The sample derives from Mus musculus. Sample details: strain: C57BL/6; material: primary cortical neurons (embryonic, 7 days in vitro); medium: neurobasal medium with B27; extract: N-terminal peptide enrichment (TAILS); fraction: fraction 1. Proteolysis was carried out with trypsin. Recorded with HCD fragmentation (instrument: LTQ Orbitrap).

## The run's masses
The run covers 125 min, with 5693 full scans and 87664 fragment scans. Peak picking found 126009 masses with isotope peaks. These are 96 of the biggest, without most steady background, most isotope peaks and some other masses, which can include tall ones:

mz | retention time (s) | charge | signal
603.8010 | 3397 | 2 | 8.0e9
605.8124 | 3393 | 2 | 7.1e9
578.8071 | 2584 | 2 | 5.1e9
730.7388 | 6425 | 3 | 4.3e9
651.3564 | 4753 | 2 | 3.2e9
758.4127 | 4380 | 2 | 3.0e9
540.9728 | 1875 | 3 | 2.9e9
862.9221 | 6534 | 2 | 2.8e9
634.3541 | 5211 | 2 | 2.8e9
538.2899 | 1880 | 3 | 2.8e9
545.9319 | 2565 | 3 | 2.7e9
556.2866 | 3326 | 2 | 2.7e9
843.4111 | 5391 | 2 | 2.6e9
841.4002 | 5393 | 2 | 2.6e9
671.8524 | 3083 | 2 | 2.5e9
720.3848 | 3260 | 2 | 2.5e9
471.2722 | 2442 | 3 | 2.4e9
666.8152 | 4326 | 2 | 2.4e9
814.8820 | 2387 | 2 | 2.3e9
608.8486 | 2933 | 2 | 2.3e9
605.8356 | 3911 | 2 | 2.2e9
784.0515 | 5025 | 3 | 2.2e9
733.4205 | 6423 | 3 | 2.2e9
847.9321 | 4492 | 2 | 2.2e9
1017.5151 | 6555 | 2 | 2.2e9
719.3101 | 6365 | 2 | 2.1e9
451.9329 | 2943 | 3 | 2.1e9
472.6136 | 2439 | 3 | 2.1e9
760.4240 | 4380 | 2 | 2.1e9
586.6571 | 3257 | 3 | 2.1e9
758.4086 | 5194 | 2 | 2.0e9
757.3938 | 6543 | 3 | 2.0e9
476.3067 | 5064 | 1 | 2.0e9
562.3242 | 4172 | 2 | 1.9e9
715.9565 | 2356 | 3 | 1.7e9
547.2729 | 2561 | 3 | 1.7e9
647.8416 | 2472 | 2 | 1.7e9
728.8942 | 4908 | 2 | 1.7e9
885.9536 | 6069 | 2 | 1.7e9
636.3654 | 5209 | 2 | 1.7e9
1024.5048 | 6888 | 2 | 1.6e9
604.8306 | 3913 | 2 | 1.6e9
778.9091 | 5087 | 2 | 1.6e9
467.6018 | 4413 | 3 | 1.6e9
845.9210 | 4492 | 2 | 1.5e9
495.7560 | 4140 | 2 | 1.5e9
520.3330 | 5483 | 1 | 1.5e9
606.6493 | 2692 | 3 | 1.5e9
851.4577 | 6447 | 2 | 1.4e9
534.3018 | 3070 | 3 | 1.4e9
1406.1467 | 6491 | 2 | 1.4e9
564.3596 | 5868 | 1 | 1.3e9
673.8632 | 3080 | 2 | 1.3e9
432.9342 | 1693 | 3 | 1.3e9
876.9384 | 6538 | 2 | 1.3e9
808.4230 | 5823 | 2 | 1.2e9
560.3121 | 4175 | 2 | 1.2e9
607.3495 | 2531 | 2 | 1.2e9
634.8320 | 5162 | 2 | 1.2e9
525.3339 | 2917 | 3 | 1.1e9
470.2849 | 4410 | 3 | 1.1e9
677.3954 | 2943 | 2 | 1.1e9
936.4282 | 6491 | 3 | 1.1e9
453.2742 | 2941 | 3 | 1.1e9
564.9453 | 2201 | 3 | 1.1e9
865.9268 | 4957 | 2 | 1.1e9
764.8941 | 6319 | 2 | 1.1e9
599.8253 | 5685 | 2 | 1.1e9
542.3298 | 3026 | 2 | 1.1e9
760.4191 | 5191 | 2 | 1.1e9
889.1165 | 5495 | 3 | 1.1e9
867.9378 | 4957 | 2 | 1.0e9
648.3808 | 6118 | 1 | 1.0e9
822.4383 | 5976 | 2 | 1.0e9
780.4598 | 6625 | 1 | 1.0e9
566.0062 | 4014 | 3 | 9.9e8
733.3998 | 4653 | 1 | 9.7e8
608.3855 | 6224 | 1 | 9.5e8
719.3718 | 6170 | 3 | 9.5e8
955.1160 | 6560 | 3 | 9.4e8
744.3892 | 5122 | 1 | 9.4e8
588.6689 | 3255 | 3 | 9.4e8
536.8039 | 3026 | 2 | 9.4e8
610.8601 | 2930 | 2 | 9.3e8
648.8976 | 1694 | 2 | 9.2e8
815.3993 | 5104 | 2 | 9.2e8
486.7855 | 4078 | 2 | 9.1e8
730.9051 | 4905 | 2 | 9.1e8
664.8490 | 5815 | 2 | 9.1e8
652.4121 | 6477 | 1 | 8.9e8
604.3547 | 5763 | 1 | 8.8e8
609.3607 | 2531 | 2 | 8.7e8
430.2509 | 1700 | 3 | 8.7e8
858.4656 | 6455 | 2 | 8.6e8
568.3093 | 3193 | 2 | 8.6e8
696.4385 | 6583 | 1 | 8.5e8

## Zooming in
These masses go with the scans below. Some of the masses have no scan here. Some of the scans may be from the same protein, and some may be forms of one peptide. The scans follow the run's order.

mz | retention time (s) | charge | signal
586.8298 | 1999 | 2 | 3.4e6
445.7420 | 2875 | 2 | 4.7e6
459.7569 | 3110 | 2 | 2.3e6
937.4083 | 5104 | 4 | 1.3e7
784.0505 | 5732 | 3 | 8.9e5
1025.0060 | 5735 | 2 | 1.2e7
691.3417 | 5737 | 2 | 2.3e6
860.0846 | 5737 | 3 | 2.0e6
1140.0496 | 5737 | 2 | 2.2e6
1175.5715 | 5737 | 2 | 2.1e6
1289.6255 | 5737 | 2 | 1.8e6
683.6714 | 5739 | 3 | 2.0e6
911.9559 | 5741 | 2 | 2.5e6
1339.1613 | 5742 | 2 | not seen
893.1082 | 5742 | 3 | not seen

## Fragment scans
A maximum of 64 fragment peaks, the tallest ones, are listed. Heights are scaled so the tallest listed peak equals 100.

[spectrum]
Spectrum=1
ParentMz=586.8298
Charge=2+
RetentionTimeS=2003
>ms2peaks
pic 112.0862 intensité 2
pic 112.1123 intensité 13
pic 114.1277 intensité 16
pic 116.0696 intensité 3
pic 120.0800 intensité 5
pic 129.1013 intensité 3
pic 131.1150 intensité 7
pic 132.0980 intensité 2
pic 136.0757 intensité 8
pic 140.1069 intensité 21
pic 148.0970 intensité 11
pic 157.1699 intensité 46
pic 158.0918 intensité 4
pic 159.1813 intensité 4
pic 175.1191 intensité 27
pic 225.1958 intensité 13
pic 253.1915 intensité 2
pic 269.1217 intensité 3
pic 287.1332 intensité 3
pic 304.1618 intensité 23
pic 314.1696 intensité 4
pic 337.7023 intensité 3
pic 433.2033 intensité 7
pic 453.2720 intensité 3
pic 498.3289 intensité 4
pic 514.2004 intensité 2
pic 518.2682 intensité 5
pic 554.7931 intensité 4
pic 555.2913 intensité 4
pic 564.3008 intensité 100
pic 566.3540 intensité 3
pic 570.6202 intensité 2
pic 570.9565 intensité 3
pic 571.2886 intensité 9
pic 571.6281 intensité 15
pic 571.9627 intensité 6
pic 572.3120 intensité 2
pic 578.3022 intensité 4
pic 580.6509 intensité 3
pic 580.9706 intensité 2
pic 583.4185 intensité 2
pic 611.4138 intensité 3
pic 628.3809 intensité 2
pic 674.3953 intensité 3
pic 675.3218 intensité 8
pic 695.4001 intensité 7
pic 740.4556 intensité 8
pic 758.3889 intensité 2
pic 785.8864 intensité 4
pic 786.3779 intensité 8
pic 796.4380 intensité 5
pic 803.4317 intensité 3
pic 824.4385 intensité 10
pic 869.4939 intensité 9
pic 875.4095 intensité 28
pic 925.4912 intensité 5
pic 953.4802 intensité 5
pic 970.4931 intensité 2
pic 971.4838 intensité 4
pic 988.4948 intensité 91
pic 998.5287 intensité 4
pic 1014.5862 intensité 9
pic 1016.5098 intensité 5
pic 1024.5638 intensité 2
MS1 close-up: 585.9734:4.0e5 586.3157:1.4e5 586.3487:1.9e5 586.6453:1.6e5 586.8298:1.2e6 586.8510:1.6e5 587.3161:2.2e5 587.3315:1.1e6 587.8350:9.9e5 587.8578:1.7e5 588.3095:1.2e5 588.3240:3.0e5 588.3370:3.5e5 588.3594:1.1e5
Peak labels: 175.12 is y1 +R, 304.16 is y2 +E, 433.20 is y3 +E, 875.41 is y7, 988.49 is y8 +I, 498.33 is b4, 611.41 is b5 +L, 740.46 is b6 +E, 869.49 is b7 +E, 158.09 is y1-NH3, 287.13 is y2-NH3, 970.49 is y8-H2O, 157.17 is a1, 583.42 is a5, 314.17 is internal-IAE, 112.09 is imm R-NH3
Top candidate: (me2)-K(me2)IAELEEER (prob. 90%)

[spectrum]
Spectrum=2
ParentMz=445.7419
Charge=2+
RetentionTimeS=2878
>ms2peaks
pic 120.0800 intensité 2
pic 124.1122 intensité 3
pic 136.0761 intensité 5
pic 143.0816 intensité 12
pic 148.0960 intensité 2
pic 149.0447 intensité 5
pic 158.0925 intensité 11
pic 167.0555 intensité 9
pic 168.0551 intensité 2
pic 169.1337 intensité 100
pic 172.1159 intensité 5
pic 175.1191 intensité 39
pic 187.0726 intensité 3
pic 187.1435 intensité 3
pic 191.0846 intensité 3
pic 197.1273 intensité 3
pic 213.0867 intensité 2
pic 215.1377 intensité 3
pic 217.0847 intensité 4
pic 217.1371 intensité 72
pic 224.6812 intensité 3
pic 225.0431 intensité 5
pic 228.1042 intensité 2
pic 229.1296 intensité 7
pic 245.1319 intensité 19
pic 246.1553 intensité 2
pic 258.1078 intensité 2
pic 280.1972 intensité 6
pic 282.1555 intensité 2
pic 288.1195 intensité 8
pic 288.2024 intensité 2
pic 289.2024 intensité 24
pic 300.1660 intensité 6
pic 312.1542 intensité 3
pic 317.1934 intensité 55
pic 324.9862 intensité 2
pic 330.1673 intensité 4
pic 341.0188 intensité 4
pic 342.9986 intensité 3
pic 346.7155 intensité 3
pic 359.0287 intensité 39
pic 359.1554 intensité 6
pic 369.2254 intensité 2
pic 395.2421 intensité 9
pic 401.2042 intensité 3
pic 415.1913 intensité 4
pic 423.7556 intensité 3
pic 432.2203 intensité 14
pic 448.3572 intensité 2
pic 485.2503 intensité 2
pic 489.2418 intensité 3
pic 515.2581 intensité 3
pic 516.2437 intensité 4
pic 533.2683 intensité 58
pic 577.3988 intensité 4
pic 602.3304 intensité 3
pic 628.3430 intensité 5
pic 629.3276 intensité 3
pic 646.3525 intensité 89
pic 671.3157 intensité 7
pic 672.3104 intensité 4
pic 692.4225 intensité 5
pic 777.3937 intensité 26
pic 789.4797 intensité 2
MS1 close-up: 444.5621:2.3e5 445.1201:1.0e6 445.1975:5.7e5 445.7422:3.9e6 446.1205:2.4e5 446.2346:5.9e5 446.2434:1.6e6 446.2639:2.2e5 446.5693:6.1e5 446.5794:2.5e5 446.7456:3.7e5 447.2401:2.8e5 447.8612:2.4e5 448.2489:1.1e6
Peak labels: 175.12 is y1 +R, 246.16 is y2 +A, 317.19 is y3 +A, 432.22 is y4 +D, 533.27 is y5 +T, 646.35 is y6 +I, 777.39 is y7 +M, 245.13 is b2 +LM, 158.09 is y1-NH3, 229.13 is y2-NH3, 300.17 is y3-NH3, 415.19 is y4-NH3, 515.26 is y5-H2O, 516.24 is y5-NH3, 628.34 is y6-H2O, 629.33 is y6-NH3, 217.14 is a2, 143.08 is internal-AA, 187.07 is internal-DA, 187.14 is internal-IT-CO, 197.13 is internal-IT-H2O, 215.14 is internal-IT, 258.11 is internal-DAA, 288.12 is internal-TDA, 312.15 is internal-ITD-H2O, 330.17 is internal-ITD, 359.16 is internal-TDAA, 401.20 is internal-ITDA
Top candidate: LMITDAAR (prob. 99%)

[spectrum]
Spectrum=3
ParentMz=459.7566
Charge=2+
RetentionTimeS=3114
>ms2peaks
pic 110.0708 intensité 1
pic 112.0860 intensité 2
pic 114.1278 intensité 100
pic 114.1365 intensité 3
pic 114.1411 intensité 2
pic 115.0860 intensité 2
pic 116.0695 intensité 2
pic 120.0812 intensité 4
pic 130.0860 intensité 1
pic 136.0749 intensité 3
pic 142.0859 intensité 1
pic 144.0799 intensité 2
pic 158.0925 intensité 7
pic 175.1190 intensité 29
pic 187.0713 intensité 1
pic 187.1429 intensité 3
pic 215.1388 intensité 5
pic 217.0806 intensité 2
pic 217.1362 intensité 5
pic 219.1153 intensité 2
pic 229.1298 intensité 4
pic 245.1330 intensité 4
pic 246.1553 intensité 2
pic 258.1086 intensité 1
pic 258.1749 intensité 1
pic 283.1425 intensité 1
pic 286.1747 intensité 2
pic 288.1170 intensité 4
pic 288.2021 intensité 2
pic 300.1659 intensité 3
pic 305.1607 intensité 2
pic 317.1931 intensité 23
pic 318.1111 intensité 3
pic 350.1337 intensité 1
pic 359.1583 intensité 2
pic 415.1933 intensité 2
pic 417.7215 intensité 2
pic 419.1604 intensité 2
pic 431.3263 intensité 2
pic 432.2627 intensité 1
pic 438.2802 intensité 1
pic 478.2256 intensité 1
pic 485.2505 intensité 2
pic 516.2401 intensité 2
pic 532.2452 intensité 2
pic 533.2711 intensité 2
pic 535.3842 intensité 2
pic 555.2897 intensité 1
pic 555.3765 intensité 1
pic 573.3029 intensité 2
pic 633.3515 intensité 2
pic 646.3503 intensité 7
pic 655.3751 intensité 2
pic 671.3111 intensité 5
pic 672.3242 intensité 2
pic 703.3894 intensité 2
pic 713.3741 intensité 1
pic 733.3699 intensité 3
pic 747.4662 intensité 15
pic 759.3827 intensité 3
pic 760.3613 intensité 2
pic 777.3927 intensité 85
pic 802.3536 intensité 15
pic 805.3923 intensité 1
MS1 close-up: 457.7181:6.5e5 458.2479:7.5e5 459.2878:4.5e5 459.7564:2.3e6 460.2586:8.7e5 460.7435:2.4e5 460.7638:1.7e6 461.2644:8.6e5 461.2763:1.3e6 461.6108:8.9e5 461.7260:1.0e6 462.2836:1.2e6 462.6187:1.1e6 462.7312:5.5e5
Against scan 2, this peptide measures about 28.03 Da heavier. Shared peaks include scan 2's y1, y2, y3, y5, y6 and y7.
Peak labels: 175.12 is y1 +R, 246.16 is y2 +A, 317.19 is y3 +A, 533.27 is y5 +TD, 646.35 is y6 +I, 777.39 is y7 +M, 158.09 is y1-NH3, 229.13 is y2-NH3, 300.17 is y3-NH3, 415.19 is y4-NH3, 516.24 is y5-NH3, 759.38 is y7-H2O, 760.36 is y7-NH3, 114.13 is a1, 187.07 is internal-DA, 187.14 is internal-IT-CO, 215.14 is internal-IT, 217.08 is internal-TD, 217.14 is internal-MI-CO, 245.13 is internal-MI, 258.11 is internal-DAA, 288.12 is internal-TDA, 359.16 is internal-TDAA, 112.09 is imm R-NH3
Top candidate: (me2)-LMITDAAR (prob. 90%)

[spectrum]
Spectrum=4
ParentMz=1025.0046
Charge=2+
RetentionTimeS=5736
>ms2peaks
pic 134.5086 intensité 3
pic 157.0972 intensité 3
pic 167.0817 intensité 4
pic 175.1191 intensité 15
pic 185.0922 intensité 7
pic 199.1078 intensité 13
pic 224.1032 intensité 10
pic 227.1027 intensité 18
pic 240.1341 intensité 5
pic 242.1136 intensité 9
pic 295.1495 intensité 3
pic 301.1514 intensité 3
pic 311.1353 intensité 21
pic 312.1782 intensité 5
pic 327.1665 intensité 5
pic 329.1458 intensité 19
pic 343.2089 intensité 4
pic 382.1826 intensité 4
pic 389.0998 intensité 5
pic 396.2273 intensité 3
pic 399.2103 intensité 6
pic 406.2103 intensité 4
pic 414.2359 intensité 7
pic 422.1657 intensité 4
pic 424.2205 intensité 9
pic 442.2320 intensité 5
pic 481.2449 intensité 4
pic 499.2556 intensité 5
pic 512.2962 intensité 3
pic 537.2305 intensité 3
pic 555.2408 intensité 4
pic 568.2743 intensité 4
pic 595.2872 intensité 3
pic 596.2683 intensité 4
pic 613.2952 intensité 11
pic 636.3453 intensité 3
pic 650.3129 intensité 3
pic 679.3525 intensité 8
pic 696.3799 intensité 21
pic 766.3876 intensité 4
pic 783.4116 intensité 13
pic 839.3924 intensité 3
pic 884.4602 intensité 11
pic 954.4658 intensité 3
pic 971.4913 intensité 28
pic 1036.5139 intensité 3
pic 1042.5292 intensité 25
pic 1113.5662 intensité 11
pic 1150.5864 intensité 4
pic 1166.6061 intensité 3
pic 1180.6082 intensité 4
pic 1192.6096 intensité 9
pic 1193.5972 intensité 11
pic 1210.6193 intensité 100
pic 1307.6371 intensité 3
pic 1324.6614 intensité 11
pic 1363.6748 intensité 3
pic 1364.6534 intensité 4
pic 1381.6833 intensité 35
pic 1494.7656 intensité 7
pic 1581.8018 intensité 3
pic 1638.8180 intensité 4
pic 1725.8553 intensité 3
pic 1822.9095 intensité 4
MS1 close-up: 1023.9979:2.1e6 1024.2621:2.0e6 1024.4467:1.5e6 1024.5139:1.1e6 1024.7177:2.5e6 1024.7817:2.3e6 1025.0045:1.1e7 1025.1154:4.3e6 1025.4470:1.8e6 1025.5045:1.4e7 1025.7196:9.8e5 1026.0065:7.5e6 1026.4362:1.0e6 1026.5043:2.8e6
Peak labels: 175.12 is y1 +R, 312.18 is y2 +H, 399.21 is y3 +S, 512.30 is y4 +L, 696.38 is y6 +PS, 783.41 is y7 +S, 884.46 is y8 +T, 971.49 is y9 +S, 1042.53 is y10 +A, 1113.57 is y11 +A, 1210.62 is y12 +P, 1324.66 is y13 +N, 1381.68 is y14 +G, 1494.77 is y15 +I, 1581.80 is y16 +S, 1638.82 is y17 +G, 1725.86 is y18 +S, 1822.91 is y19 +P, 227.10 is b2 +PE, 555.24 is b6, 839.39 is b9 +IGN, 295.15 is y2-NH3, 382.18 is y3-NH3, 679.35 is y6-NH3, 766.39 is y7-NH3, 954.47 is y9-NH3, 1192.61 is y12-H2O, 1193.60 is y12-NH3, 1307.64 is y13-NH3, 1363.67 is y14-H2O, 1364.65 is y14-NH3, 537.23 is b6-H2O, 650.31 is b7-H2O, 199.11 is a2, 157.10 is internal-PS-CO, 167.08 is internal-PS-H2O, 185.09 is internal-PS, 224.10 is internal-PSG-H2O, 240.13 is internal-PAA, 242.11 is internal-PSG, 327.17 is internal-PAAS, 329.15 is internal-PSGS, 442.23 is internal-PSGSI, 499.26 is internal-PSGSIG
Top candidate: PEPSGSIGNPAASTSPSLSHR (prob. 99%)

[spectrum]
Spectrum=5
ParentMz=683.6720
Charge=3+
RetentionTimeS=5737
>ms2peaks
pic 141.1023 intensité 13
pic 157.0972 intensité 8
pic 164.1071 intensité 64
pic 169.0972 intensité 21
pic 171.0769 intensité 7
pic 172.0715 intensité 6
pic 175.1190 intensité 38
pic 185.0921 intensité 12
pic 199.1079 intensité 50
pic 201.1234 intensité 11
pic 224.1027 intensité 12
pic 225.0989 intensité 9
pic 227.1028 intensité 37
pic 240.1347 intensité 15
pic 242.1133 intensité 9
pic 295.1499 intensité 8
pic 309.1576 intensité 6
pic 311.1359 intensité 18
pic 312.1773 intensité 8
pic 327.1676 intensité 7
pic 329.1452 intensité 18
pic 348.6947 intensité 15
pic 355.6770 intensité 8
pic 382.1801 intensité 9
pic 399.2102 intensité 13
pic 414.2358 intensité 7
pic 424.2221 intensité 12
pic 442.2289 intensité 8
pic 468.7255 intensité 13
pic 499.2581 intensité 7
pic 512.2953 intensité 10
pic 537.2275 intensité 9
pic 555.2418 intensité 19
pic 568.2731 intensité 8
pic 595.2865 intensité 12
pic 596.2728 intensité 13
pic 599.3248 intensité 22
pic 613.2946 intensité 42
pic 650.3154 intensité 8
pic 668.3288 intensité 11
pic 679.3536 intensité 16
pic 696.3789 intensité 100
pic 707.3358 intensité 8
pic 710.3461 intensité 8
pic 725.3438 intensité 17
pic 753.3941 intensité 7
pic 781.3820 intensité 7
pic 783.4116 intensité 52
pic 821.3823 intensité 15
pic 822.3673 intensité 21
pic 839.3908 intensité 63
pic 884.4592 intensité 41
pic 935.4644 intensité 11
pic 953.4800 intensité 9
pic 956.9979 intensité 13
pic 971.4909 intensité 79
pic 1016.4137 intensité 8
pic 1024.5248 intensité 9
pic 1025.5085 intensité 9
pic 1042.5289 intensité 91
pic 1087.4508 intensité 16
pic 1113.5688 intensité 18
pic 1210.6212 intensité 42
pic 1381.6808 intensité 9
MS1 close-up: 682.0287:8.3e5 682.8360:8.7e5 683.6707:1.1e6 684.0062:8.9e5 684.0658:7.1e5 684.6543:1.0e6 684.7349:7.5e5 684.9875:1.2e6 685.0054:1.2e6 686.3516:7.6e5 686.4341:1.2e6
The same neutral mass as scan 4, in a different charge state and at about the same time. The peaks in common include scan 4's y6, y7, y8, y9, y10, y11, y12 and y14.
Peak labels: 175.12 is y1 +R, 312.18 is y2 +H, 399.21 is y3 +S, 512.30 is y4 +L, 599.32 is y5 +S, 696.38 is y6 +P, 348.69 is y6^2, 783.41 is y7 +S, 884.46 is y8 +T, 971.49 is y9 +S, 1042.53 is y10 +A, 1113.57 is y11 +A, 1210.62 is y12 +P, 1381.68 is y14 +GN, 227.10 is b2 +PE, 555.24 is b6, 668.33 is b7 +I, 725.34 is b8 +G, 839.39 is b9 +N, 295.15 is y2-NH3, 382.18 is y3-NH3, 679.35 is y6-NH3, 953.48 is y9-H2O, 1024.52 is y10-H2O, 1025.51 is y10-NH3, 537.23 is b6-H2O, 650.32 is b7-H2O, 707.34 is b8-H2O, 821.38 is b9-H2O, 822.37 is b9-NH3, 199.11 is a2, 141.10 is internal-PA-CO, 157.10 is internal-PS-CO, 169.10 is internal-PA, 172.07 is internal-GN, 185.09 is internal-PS, 201.12 is internal-SI, 224.10 is internal-PSG-H2O, 225.10 is internal-SH, 240.13 is internal-PAA, 242.11 is internal-PSG, 327.17 is internal-PAAS, 329.15 is internal-PSGS, 442.23 is internal-PSGSI
Top candidate: PEPSGSIGNPAASTSPSLSHR (prob. 99%)

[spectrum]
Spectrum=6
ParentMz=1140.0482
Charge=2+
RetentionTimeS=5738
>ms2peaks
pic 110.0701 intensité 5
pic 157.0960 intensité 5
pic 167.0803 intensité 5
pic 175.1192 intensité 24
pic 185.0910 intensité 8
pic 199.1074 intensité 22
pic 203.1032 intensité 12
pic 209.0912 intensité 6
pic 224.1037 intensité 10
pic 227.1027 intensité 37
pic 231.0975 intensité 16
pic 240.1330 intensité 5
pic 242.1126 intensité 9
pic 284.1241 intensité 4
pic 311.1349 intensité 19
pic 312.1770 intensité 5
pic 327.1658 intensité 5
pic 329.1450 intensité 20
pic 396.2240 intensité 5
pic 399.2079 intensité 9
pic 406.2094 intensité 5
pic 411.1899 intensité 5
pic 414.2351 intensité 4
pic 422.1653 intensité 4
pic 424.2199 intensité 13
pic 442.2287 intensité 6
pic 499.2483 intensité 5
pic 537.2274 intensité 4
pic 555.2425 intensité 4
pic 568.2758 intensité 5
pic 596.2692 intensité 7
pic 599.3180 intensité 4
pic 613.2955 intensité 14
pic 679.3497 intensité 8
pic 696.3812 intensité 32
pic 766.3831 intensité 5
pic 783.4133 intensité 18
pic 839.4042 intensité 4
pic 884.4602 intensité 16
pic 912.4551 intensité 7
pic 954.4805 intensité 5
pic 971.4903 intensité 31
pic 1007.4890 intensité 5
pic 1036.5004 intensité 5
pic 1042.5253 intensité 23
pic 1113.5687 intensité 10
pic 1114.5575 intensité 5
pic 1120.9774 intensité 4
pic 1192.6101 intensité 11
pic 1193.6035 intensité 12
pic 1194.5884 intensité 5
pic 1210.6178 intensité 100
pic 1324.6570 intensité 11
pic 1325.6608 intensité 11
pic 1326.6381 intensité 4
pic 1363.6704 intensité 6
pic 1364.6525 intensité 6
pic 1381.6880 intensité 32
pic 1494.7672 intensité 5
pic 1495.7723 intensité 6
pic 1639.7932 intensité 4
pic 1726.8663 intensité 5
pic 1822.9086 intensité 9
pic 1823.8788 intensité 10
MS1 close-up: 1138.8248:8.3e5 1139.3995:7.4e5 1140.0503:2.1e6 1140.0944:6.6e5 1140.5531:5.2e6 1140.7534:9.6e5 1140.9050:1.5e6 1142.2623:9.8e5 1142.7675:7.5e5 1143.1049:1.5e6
Compared with scan 4, the neutral mass is about 230.09 Da heavier. Shared peaks include scan 4's y9, y10, y11, y12, y13, y14, y15 and y19.
Peak labels: 175.12 is y1 +R, 312.18 is y2 +H, 399.21 is y3 +S, 599.32 is y5 +SL, 696.38 is y6 +P, 783.41 is y7 +S, 884.46 is y8 +T, 971.49 is y9 +S, 1042.53 is y10 +A, 1113.57 is y11 +A, 1210.62 is y12 +P, 1324.66 is y13 +N, 1381.69 is y14 +G, 1494.77 is y15 +I, 1822.91 is y19, 231.10 is b2 +TE, 679.35 is y6-NH3, 766.38 is y7-NH3, 954.48 is y9-NH3, 1192.61 is y12-H2O, 1193.60 is y12-NH3, 1363.67 is y14-H2O, 1364.65 is y14-NH3, 203.10 is a2, 157.10 is internal-PS-CO, 167.08 is internal-PS-H2O, 185.09 is internal-PS, 199.11 is internal-EP-CO, 209.09 is internal-EP-H2O, 224.10 is internal-PSG-H2O, 227.10 is internal-EP, 240.13 is internal-PAA, 242.11 is internal-PSG, 327.17 is internal-PAAS, 329.15 is internal-PSGS, 411.19 is internal-PEPS, 442.23 is internal-PSGSI, 499.25 is internal-PSGSIG, 555.24 is internal-PEPSGS, 110.07 is imm H, 1325.66 is y13 isotope, 1495.77 is y15 isotope
Top candidate: TEPEPSGSIGNPAASTSPSLSHR (prob. 99%)

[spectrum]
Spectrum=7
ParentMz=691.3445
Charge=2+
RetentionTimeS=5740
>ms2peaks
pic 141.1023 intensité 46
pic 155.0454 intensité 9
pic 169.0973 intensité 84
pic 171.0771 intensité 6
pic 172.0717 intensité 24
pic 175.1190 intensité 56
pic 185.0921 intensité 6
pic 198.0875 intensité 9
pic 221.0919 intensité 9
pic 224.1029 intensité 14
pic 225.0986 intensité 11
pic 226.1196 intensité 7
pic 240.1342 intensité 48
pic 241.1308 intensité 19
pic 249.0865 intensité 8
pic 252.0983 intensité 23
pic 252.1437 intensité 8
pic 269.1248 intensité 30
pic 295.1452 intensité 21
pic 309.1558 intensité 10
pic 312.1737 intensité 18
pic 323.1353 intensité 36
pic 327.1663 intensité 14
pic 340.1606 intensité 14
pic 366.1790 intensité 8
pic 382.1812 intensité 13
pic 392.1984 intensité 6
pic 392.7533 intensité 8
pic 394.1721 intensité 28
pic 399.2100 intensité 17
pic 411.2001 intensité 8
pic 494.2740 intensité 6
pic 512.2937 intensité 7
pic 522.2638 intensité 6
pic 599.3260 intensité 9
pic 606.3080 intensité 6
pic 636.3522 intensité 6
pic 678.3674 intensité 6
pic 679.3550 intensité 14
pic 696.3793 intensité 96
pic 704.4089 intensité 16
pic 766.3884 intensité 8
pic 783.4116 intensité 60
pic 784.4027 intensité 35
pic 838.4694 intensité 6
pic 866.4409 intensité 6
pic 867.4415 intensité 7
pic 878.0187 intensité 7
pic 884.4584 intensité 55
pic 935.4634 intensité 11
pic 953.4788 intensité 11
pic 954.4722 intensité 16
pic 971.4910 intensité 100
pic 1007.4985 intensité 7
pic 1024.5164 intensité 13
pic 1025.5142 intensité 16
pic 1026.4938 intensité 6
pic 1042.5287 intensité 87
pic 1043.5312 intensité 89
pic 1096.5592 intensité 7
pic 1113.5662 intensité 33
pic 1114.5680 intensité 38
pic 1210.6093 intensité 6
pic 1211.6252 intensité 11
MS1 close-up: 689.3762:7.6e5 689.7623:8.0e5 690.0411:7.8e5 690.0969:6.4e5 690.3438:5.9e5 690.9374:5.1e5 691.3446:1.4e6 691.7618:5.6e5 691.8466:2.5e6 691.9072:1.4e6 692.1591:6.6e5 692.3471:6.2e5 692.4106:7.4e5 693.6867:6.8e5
Compared with scan 5, this peptide measures about 667.32 Da lighter. The two peak together, so the shorter may have broken off the longer in the ion source. Shared peaks include that scan's y5, y6, y7, y8, y9, y10, y11 and y12. Moved by the same mass: scan 5's b9 to 172.07 (b2 here).
Peak labels: 175.12 is y1 +R, 399.21 is y3 +SH, 512.29 is y4 +L, 599.33 is y5 +S, 696.38 is y6 +P, 783.41 is y7 +S, 884.46 is y8 +T, 971.49 is y9 +S, 1042.53 is y10 +A, 1113.57 is y11 +A, 1210.61 is y12 +P, 172.07 is b2 +GN, 269.12 is b3 +P, 340.16 is b4 +A, 411.20 is b5 +A, 382.18 is y3-NH3, 678.37 is y6-H2O, 679.36 is y6-NH3, 766.39 is y7-NH3, 866.44 is y8-H2O, 953.48 is y9-H2O, 954.47 is y9-NH3, 1024.52 is y10-H2O, 155.05 is b2-NH3, 252.10 is b3-NH3, 323.14 is b4-NH3, 394.17 is b5-NH3, 241.13 is a3, 141.10 is internal-PA-CO, 169.10 is internal-PA, 185.09 is internal-SP, 225.10 is internal-SH, 240.13 is internal-PAA, 327.17 is internal-PAAS, 522.26 is internal-PSLSH, 1025.51 is y10-H2O isotope, 1043.53 is y10 isotope, 1114.57 is y11 isotope
Top candidate: GNPAASTSPSLSHR (prob. 99%)

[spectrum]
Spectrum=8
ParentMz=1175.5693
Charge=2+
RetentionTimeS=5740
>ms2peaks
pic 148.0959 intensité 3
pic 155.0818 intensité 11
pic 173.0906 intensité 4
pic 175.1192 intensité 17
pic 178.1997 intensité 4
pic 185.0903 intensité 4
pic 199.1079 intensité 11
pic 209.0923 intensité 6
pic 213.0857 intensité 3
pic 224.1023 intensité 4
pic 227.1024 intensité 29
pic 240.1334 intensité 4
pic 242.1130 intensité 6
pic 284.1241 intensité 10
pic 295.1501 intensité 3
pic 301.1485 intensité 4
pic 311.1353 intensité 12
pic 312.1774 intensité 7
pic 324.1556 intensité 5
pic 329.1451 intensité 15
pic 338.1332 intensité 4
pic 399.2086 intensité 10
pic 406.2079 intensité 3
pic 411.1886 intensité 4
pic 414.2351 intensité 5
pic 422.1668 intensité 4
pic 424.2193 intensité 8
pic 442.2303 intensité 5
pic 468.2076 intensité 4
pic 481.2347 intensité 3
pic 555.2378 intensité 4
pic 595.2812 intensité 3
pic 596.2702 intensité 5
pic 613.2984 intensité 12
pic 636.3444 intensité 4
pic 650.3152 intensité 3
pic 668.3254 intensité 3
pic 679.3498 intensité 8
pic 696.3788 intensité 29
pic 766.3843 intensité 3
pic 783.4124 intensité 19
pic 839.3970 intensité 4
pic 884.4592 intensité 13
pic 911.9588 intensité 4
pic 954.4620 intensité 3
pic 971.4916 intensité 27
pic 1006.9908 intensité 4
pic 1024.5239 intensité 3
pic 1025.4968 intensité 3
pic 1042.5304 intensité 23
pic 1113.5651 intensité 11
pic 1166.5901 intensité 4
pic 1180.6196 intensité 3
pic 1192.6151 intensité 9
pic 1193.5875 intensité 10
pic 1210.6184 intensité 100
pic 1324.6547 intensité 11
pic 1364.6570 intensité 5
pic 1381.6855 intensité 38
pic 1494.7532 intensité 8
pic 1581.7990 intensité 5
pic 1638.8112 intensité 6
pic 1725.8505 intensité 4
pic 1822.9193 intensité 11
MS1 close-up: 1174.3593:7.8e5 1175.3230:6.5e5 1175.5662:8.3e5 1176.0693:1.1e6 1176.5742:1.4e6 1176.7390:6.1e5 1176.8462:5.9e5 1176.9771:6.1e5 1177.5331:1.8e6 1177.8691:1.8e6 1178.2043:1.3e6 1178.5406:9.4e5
Against scan 6, this peptide measures about 71.04 Da heavier. The two peak together, so the shorter may have broken off the longer in the ion source. The peaks in common include scan 6's y9, y10, y11, y12, y13, y14, y15 and y19.
Peak labels: 175.12 is y1 +R, 312.18 is y2 +H, 399.21 is y3 +S, 696.38 is y6 +PSL, 783.41 is y7 +S, 884.46 is y8 +T, 971.49 is y9 +S, 1042.53 is y10 +A, 1113.57 is y11 +A, 1210.62 is y12 +P, 1324.65 is y13 +N, 1381.69 is y14 +G, 1494.75 is y15 +I, 1581.80 is y16 +S, 1638.81 is y17 +G, 1725.85 is y18 +S, 1822.92 is y19 +P, 911.96 is y19^2, 173.09 is b2 +AT, 295.15 is y2-NH3, 679.35 is y6-NH3, 766.38 is y7-NH3, 954.46 is y9-NH3, 1024.52 is y10-H2O, 1025.50 is y10-NH3, 1192.62 is y12-H2O, 1193.59 is y12-NH3, 1364.66 is y14-NH3, 155.08 is b2-H2O, 284.12 is b3-H2O, 185.09 is internal-PS, 199.11 is internal-EP-CO, 209.09 is internal-EP-H2O, 224.10 is internal-PSG-H2O, 227.10 is internal-EP, 240.13 is internal-PAA, 242.11 is internal-PSG, 324.16 is internal-PEP, 329.15 is internal-PSGS, 411.19 is internal-PEPS, 442.23 is internal-PSGSI, 468.21 is internal-PEPSG, 555.24 is internal-PEPSGS
Top candidate: ATEPEPSGSIGNPAASTSPSLSHR (prob. 99%)

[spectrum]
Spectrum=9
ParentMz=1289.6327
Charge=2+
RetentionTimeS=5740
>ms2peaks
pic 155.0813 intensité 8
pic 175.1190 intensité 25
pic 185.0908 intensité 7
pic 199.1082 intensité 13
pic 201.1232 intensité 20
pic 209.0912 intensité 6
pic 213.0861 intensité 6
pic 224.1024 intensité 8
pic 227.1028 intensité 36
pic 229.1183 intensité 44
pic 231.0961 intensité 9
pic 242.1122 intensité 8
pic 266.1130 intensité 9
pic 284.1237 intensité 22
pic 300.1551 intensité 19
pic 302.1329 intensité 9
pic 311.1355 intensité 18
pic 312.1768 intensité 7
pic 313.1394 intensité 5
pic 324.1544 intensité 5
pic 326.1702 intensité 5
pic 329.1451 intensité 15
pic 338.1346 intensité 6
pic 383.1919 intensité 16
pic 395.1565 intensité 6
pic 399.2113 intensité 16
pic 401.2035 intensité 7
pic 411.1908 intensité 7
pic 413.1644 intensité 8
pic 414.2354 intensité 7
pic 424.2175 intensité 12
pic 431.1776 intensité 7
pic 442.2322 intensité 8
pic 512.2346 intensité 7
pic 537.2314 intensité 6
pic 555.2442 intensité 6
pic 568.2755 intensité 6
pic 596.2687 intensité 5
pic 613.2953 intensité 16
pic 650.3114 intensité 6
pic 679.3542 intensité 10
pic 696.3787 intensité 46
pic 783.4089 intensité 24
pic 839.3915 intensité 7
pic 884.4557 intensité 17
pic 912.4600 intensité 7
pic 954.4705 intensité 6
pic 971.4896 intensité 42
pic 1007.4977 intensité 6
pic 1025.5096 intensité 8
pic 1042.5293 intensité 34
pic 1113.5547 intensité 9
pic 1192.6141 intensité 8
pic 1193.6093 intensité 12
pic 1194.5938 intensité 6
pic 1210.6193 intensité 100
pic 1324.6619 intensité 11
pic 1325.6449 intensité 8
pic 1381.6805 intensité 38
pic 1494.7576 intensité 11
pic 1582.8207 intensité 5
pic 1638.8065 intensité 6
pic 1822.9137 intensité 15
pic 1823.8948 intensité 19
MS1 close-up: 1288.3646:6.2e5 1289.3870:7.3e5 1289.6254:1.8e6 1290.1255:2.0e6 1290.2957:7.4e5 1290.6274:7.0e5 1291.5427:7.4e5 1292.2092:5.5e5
Relative to scan 8, this peptide measures about 228.13 Da heavier. The two peak together, so the shorter may have broken off the longer in the ion source. Shared peaks include that scan's y10, y11, y12, y13, y14, y15, y17 and y19.
Peak labels: 175.12 is y1 +R, 312.18 is y2 +H, 399.21 is y3 +S, 696.38 is y6 +PSL, 783.41 is y7 +S, 884.46 is y8 +T, 971.49 is y9 +S, 1042.53 is y10 +A, 1113.55 is y11 +A, 1210.62 is y12 +P, 1324.66 is y13 +N, 1381.68 is y14 +G, 1494.76 is y15 +I, 1638.81 is y17 +GS, 1822.91 is y19 +PS, 229.12 is b2 +VE, 300.16 is b3 +A, 401.20 is b4 +T, 679.35 is y6-NH3, 954.47 is y9-NH3, 1025.51 is y10-NH3, 1192.61 is y12-H2O, 383.19 is b4-H2O, 512.23 is b5-H2O, 201.12 is a2, 185.09 is internal-PS, 199.11 is internal-EP-CO, 209.09 is internal-EP-H2O, 213.09 is internal-TE-H2O, 224.10 is internal-PSG-H2O, 227.10 is internal-EP, 231.10 is internal-TE, 242.11 is internal-PSG, 284.12 is internal-EAT-H2O, 302.13 is internal-EAT, 324.15 is internal-PEP, 329.15 is internal-PSGS, 431.18 is internal-EATE, 442.23 is internal-PSGSI, 555.24 is internal-PEPSGS
Top candidate: VEATEPEPSGSIGNPAASTSPSLSHR (prob. 90%)

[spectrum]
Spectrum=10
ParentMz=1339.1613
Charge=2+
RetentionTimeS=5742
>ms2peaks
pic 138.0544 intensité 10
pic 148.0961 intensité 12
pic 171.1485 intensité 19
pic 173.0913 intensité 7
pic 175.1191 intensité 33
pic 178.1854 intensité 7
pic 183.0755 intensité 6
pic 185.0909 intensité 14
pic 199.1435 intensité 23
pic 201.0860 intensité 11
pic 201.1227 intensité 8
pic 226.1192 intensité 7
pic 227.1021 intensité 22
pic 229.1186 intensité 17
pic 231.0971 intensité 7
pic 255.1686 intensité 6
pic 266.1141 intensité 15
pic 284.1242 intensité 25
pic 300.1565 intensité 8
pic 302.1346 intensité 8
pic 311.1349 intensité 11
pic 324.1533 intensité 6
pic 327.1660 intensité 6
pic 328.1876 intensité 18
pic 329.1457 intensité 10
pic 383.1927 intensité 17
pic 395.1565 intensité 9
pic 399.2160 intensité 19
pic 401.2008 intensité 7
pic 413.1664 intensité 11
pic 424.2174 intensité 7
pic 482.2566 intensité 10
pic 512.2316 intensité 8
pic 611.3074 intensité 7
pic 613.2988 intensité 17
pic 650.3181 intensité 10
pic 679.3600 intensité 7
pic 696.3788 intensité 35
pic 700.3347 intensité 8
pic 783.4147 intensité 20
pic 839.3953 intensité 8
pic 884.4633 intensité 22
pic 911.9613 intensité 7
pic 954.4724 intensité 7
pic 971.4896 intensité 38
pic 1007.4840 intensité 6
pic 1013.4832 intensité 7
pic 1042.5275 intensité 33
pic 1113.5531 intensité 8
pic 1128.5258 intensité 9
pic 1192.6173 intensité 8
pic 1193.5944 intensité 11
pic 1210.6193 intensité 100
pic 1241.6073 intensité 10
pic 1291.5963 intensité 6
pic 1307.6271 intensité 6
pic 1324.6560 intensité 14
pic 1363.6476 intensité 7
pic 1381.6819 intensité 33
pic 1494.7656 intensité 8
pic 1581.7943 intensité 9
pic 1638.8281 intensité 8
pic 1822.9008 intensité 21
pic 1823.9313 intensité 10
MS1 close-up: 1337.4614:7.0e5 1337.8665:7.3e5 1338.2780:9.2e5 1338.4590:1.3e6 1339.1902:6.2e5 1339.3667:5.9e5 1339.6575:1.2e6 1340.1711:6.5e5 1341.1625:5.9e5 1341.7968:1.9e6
Relative to scan 9, this peptide measures about 99.06 Da heavier. The peaks in common include scan 9's y10, y11, y12, y13, y14, y15, y17 and y19.
Peak labels: 175.12 is y1 +R, 696.38 is y6, 783.41 is y7 +S, 884.46 is y8 +T, 971.49 is y9 +S, 1042.53 is y10 +A, 1113.55 is y11 +A, 1210.62 is y12 +P, 1324.66 is y13 +N, 1381.68 is y14 +G, 1494.77 is y15 +I, 1581.79 is y16 +S, 1638.83 is y17 +G, 1822.90 is y19 +PS, 911.96 is y19^2, 199.14 is b2 +VV, 328.19 is b3 +E, 679.36 is y6-NH3, 954.47 is y9-NH3, 1192.62 is y12-H2O, 1193.59 is y12-NH3, 1307.63 is y13-NH3, 482.26 is b5-H2O, 611.31 is b6-H2O, 171.15 is a2, 173.09 is internal-AT, 183.08 is internal-EA-H2O, 185.09 is internal-PS, 201.09 is internal-EA, 201.12 is internal-SI, 227.10 is internal-EP, 229.12 is internal-VE, 231.10 is internal-TE, 284.12 is internal-EAT-H2O, 300.16 is internal-VEA, 302.13 is internal-EAT, 324.15 is internal-PEP, 327.17 is internal-PAAS, 329.15 is internal-PSGS, 401.20 is internal-VEAT
Top candidate: VVEATEPEPSGSIGNPAASTSPSLSHR (prob. 99%)

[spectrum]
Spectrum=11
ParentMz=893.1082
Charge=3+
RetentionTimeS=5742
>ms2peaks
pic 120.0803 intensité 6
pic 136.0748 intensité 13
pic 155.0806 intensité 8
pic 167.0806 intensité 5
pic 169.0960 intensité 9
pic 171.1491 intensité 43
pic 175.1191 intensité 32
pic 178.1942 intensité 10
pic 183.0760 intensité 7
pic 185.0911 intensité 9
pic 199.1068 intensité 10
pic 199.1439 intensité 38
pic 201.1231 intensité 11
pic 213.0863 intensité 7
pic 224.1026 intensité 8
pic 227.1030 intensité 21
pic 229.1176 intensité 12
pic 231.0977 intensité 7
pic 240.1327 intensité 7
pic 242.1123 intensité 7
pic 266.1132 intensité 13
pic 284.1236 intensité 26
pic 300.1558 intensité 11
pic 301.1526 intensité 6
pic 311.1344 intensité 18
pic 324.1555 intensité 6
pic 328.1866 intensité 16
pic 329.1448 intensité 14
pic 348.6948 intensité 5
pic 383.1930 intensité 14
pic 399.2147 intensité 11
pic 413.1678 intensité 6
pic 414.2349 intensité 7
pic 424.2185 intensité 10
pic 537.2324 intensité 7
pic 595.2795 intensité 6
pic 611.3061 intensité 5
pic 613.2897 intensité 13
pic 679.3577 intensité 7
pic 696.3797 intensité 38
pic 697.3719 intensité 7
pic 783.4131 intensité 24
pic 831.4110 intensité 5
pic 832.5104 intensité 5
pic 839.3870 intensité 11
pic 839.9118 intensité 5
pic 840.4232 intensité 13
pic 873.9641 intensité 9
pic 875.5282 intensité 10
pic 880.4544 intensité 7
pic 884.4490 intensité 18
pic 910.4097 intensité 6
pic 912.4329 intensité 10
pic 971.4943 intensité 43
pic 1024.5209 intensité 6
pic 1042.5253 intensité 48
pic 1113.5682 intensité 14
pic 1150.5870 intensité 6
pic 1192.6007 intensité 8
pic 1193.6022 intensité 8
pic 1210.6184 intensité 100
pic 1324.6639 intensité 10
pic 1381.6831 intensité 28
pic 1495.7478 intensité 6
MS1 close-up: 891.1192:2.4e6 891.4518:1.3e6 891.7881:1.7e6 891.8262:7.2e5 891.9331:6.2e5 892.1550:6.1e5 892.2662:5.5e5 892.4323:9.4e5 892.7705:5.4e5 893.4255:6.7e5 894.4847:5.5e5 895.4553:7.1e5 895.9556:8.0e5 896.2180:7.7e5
Same neutral mass as scan 10, at another charge and at about the same time. The peaks in common include scan 10's y7, y8, y9, y10, y11, y12, y13 and y14.
Peak labels: 175.12 is y1 +R, 399.21 is y3 +SH, 696.38 is y6 +PSL, 348.69 is y6^2, 783.41 is y7 +S, 884.45 is y8 +T, 971.49 is y9 +S, 1042.53 is y10 +A, 1113.57 is y11 +A, 1210.62 is y12 +P, 1324.66 is y13 +N, 1381.68 is y14 +G, 199.14 is b2 +VV, 328.19 is b3 +E, 679.36 is y6-NH3, 1024.52 is y10-H2O, 1192.60 is y12-H2O, 1193.60 is y12-NH3, 611.31 is b6-H2O, 171.15 is a2, 167.08 is internal-PS-H2O, 169.10 is internal-PA, 185.09 is internal-PS, 199.11 is internal-EP-CO, 201.12 is internal-SI, 213.09 is internal-TE-H2O, 224.10 is internal-PSG-H2O, 227.10 is internal-EP, 229.12 is internal-VE, 231.10 is internal-TE, 240.13 is internal-PAA, 242.11 is internal-PSG, 300.16 is internal-VEA, 324.16 is internal-PEP, 329.14 is internal-PSGS
Top candidate: VVEATEPEPSGSIGNPAASTSPSLSHR (prob. 99%)

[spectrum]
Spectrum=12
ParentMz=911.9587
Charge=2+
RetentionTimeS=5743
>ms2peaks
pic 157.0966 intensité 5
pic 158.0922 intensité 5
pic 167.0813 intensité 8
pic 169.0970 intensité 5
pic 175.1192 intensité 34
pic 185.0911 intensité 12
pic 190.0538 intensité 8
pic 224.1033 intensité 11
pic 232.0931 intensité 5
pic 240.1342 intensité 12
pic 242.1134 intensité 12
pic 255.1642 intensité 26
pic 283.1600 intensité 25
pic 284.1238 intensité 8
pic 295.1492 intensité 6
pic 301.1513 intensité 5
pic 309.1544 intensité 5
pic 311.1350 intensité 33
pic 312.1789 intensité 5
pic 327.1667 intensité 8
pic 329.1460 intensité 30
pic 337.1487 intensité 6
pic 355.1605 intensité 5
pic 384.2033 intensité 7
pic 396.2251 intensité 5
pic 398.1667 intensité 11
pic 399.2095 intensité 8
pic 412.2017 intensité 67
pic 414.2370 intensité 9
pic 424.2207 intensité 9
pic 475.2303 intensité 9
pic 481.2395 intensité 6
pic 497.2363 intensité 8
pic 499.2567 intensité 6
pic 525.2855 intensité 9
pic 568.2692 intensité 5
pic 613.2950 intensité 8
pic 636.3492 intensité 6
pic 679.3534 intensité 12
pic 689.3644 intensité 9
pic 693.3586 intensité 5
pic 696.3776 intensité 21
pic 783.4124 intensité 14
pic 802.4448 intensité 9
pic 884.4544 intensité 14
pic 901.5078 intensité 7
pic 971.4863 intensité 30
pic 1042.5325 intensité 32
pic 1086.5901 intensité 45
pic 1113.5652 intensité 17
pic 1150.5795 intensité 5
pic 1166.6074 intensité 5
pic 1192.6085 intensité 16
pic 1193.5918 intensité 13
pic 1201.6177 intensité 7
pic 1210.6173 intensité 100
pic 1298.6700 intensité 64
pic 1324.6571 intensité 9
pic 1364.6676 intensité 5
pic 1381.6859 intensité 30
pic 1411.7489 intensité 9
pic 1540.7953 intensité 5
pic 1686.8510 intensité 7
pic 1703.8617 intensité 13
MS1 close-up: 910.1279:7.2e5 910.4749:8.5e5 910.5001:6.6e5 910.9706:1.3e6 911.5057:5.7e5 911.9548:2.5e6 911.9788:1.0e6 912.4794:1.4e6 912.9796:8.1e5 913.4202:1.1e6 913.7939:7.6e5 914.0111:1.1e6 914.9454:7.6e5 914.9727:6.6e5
Against scan 5, this peptide measures about 226.09 Da lighter. The peaks in common include scan 5's y6, y7, y8, y9, y10, y11, y12 and y14. Moved by the same mass: that scan's b6 to 329.15 (b4 here), b8 to 499.26 (b6 here), b9 to 613.30 (b7 here).
Peak labels: 175.12 is y1 +R, 312.18 is y2 +H, 399.21 is y3 +S, 696.38 is y6 +PSL, 783.41 is y7 +S, 884.45 is y8 +T, 971.49 is y9 +S, 1042.53 is y10 +A, 1113.57 is y11 +A, 1210.62 is y12 +P, 1324.66 is y13 +N, 1381.69 is y14 +G, 185.09 is b2 +PS, 242.11 is b3 +G, 329.15 is b4 +S, 499.26 is b6 +IG, 613.30 is b7 +N, 158.09 is y1-NH3, 295.15 is y2-NH3, 679.35 is y6-NH3, 1192.61 is y12-H2O, 1193.59 is y12-NH3, 1364.67 is y14-NH3, 167.08 is b2-H2O, 224.10 is b3-H2O, 311.14 is b4-H2O, 424.22 is b5-H2O, 481.24 is b6-H2O, 157.10 is a2, 301.15 is a4, 169.10 is internal-PA, 232.09 is internal-SGS, 240.13 is internal-PAA, 327.17 is internal-PAAS
Top candidate: PSGSIGNPAASTSPSLSHR (prob. 99%)

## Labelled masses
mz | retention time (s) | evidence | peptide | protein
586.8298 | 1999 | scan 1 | (me2)-K(me2)IAELEEER | Map1b
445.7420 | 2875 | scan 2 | LMITDAAR | Map1b
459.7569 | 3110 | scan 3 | (me2)-LMITDAAR | Map1b
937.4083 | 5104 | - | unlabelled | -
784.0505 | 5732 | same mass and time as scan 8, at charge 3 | ATEPEPSGSIGNPAASTSPSLSHR | Map1b
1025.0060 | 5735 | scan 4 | PEPSGSIGNPAASTSPSLSHR | Map1b
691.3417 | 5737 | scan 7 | GNPAASTSPSLSHR | Map1b
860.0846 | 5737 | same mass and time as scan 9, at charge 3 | VEATEPEPSGSIGNPAASTSPSLSHR | Map1b
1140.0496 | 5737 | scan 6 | TEPEPSGSIGNPAASTSPSLSHR | Map1b
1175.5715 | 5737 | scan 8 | ATEPEPSGSIGNPAASTSPSLSHR | Map1b
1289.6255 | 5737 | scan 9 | VEATEPEPSGSIGNPAASTSPSLSHR | Map1b
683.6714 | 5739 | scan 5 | PEPSGSIGNPAASTSPSLSHR | Map1b
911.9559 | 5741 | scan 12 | PSGSIGNPAASTSPSLSHR | Map1b
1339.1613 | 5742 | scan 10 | VVEATEPEPSGSIGNPAASTSPSLSHR | Map1b
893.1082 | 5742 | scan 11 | VVEATEPEPSGSIGNPAASTSPSLSHR | Map1b

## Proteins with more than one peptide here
- Scans 1, 2, 3, 4, 5, 6, 7, 8, 9, 10, 11 and 12: 9 peptides of Microtubule-associated protein 1B (Map1b, P14873). These scans cover residues 5-31, 126-133 and 327-335 of its 2464 residues.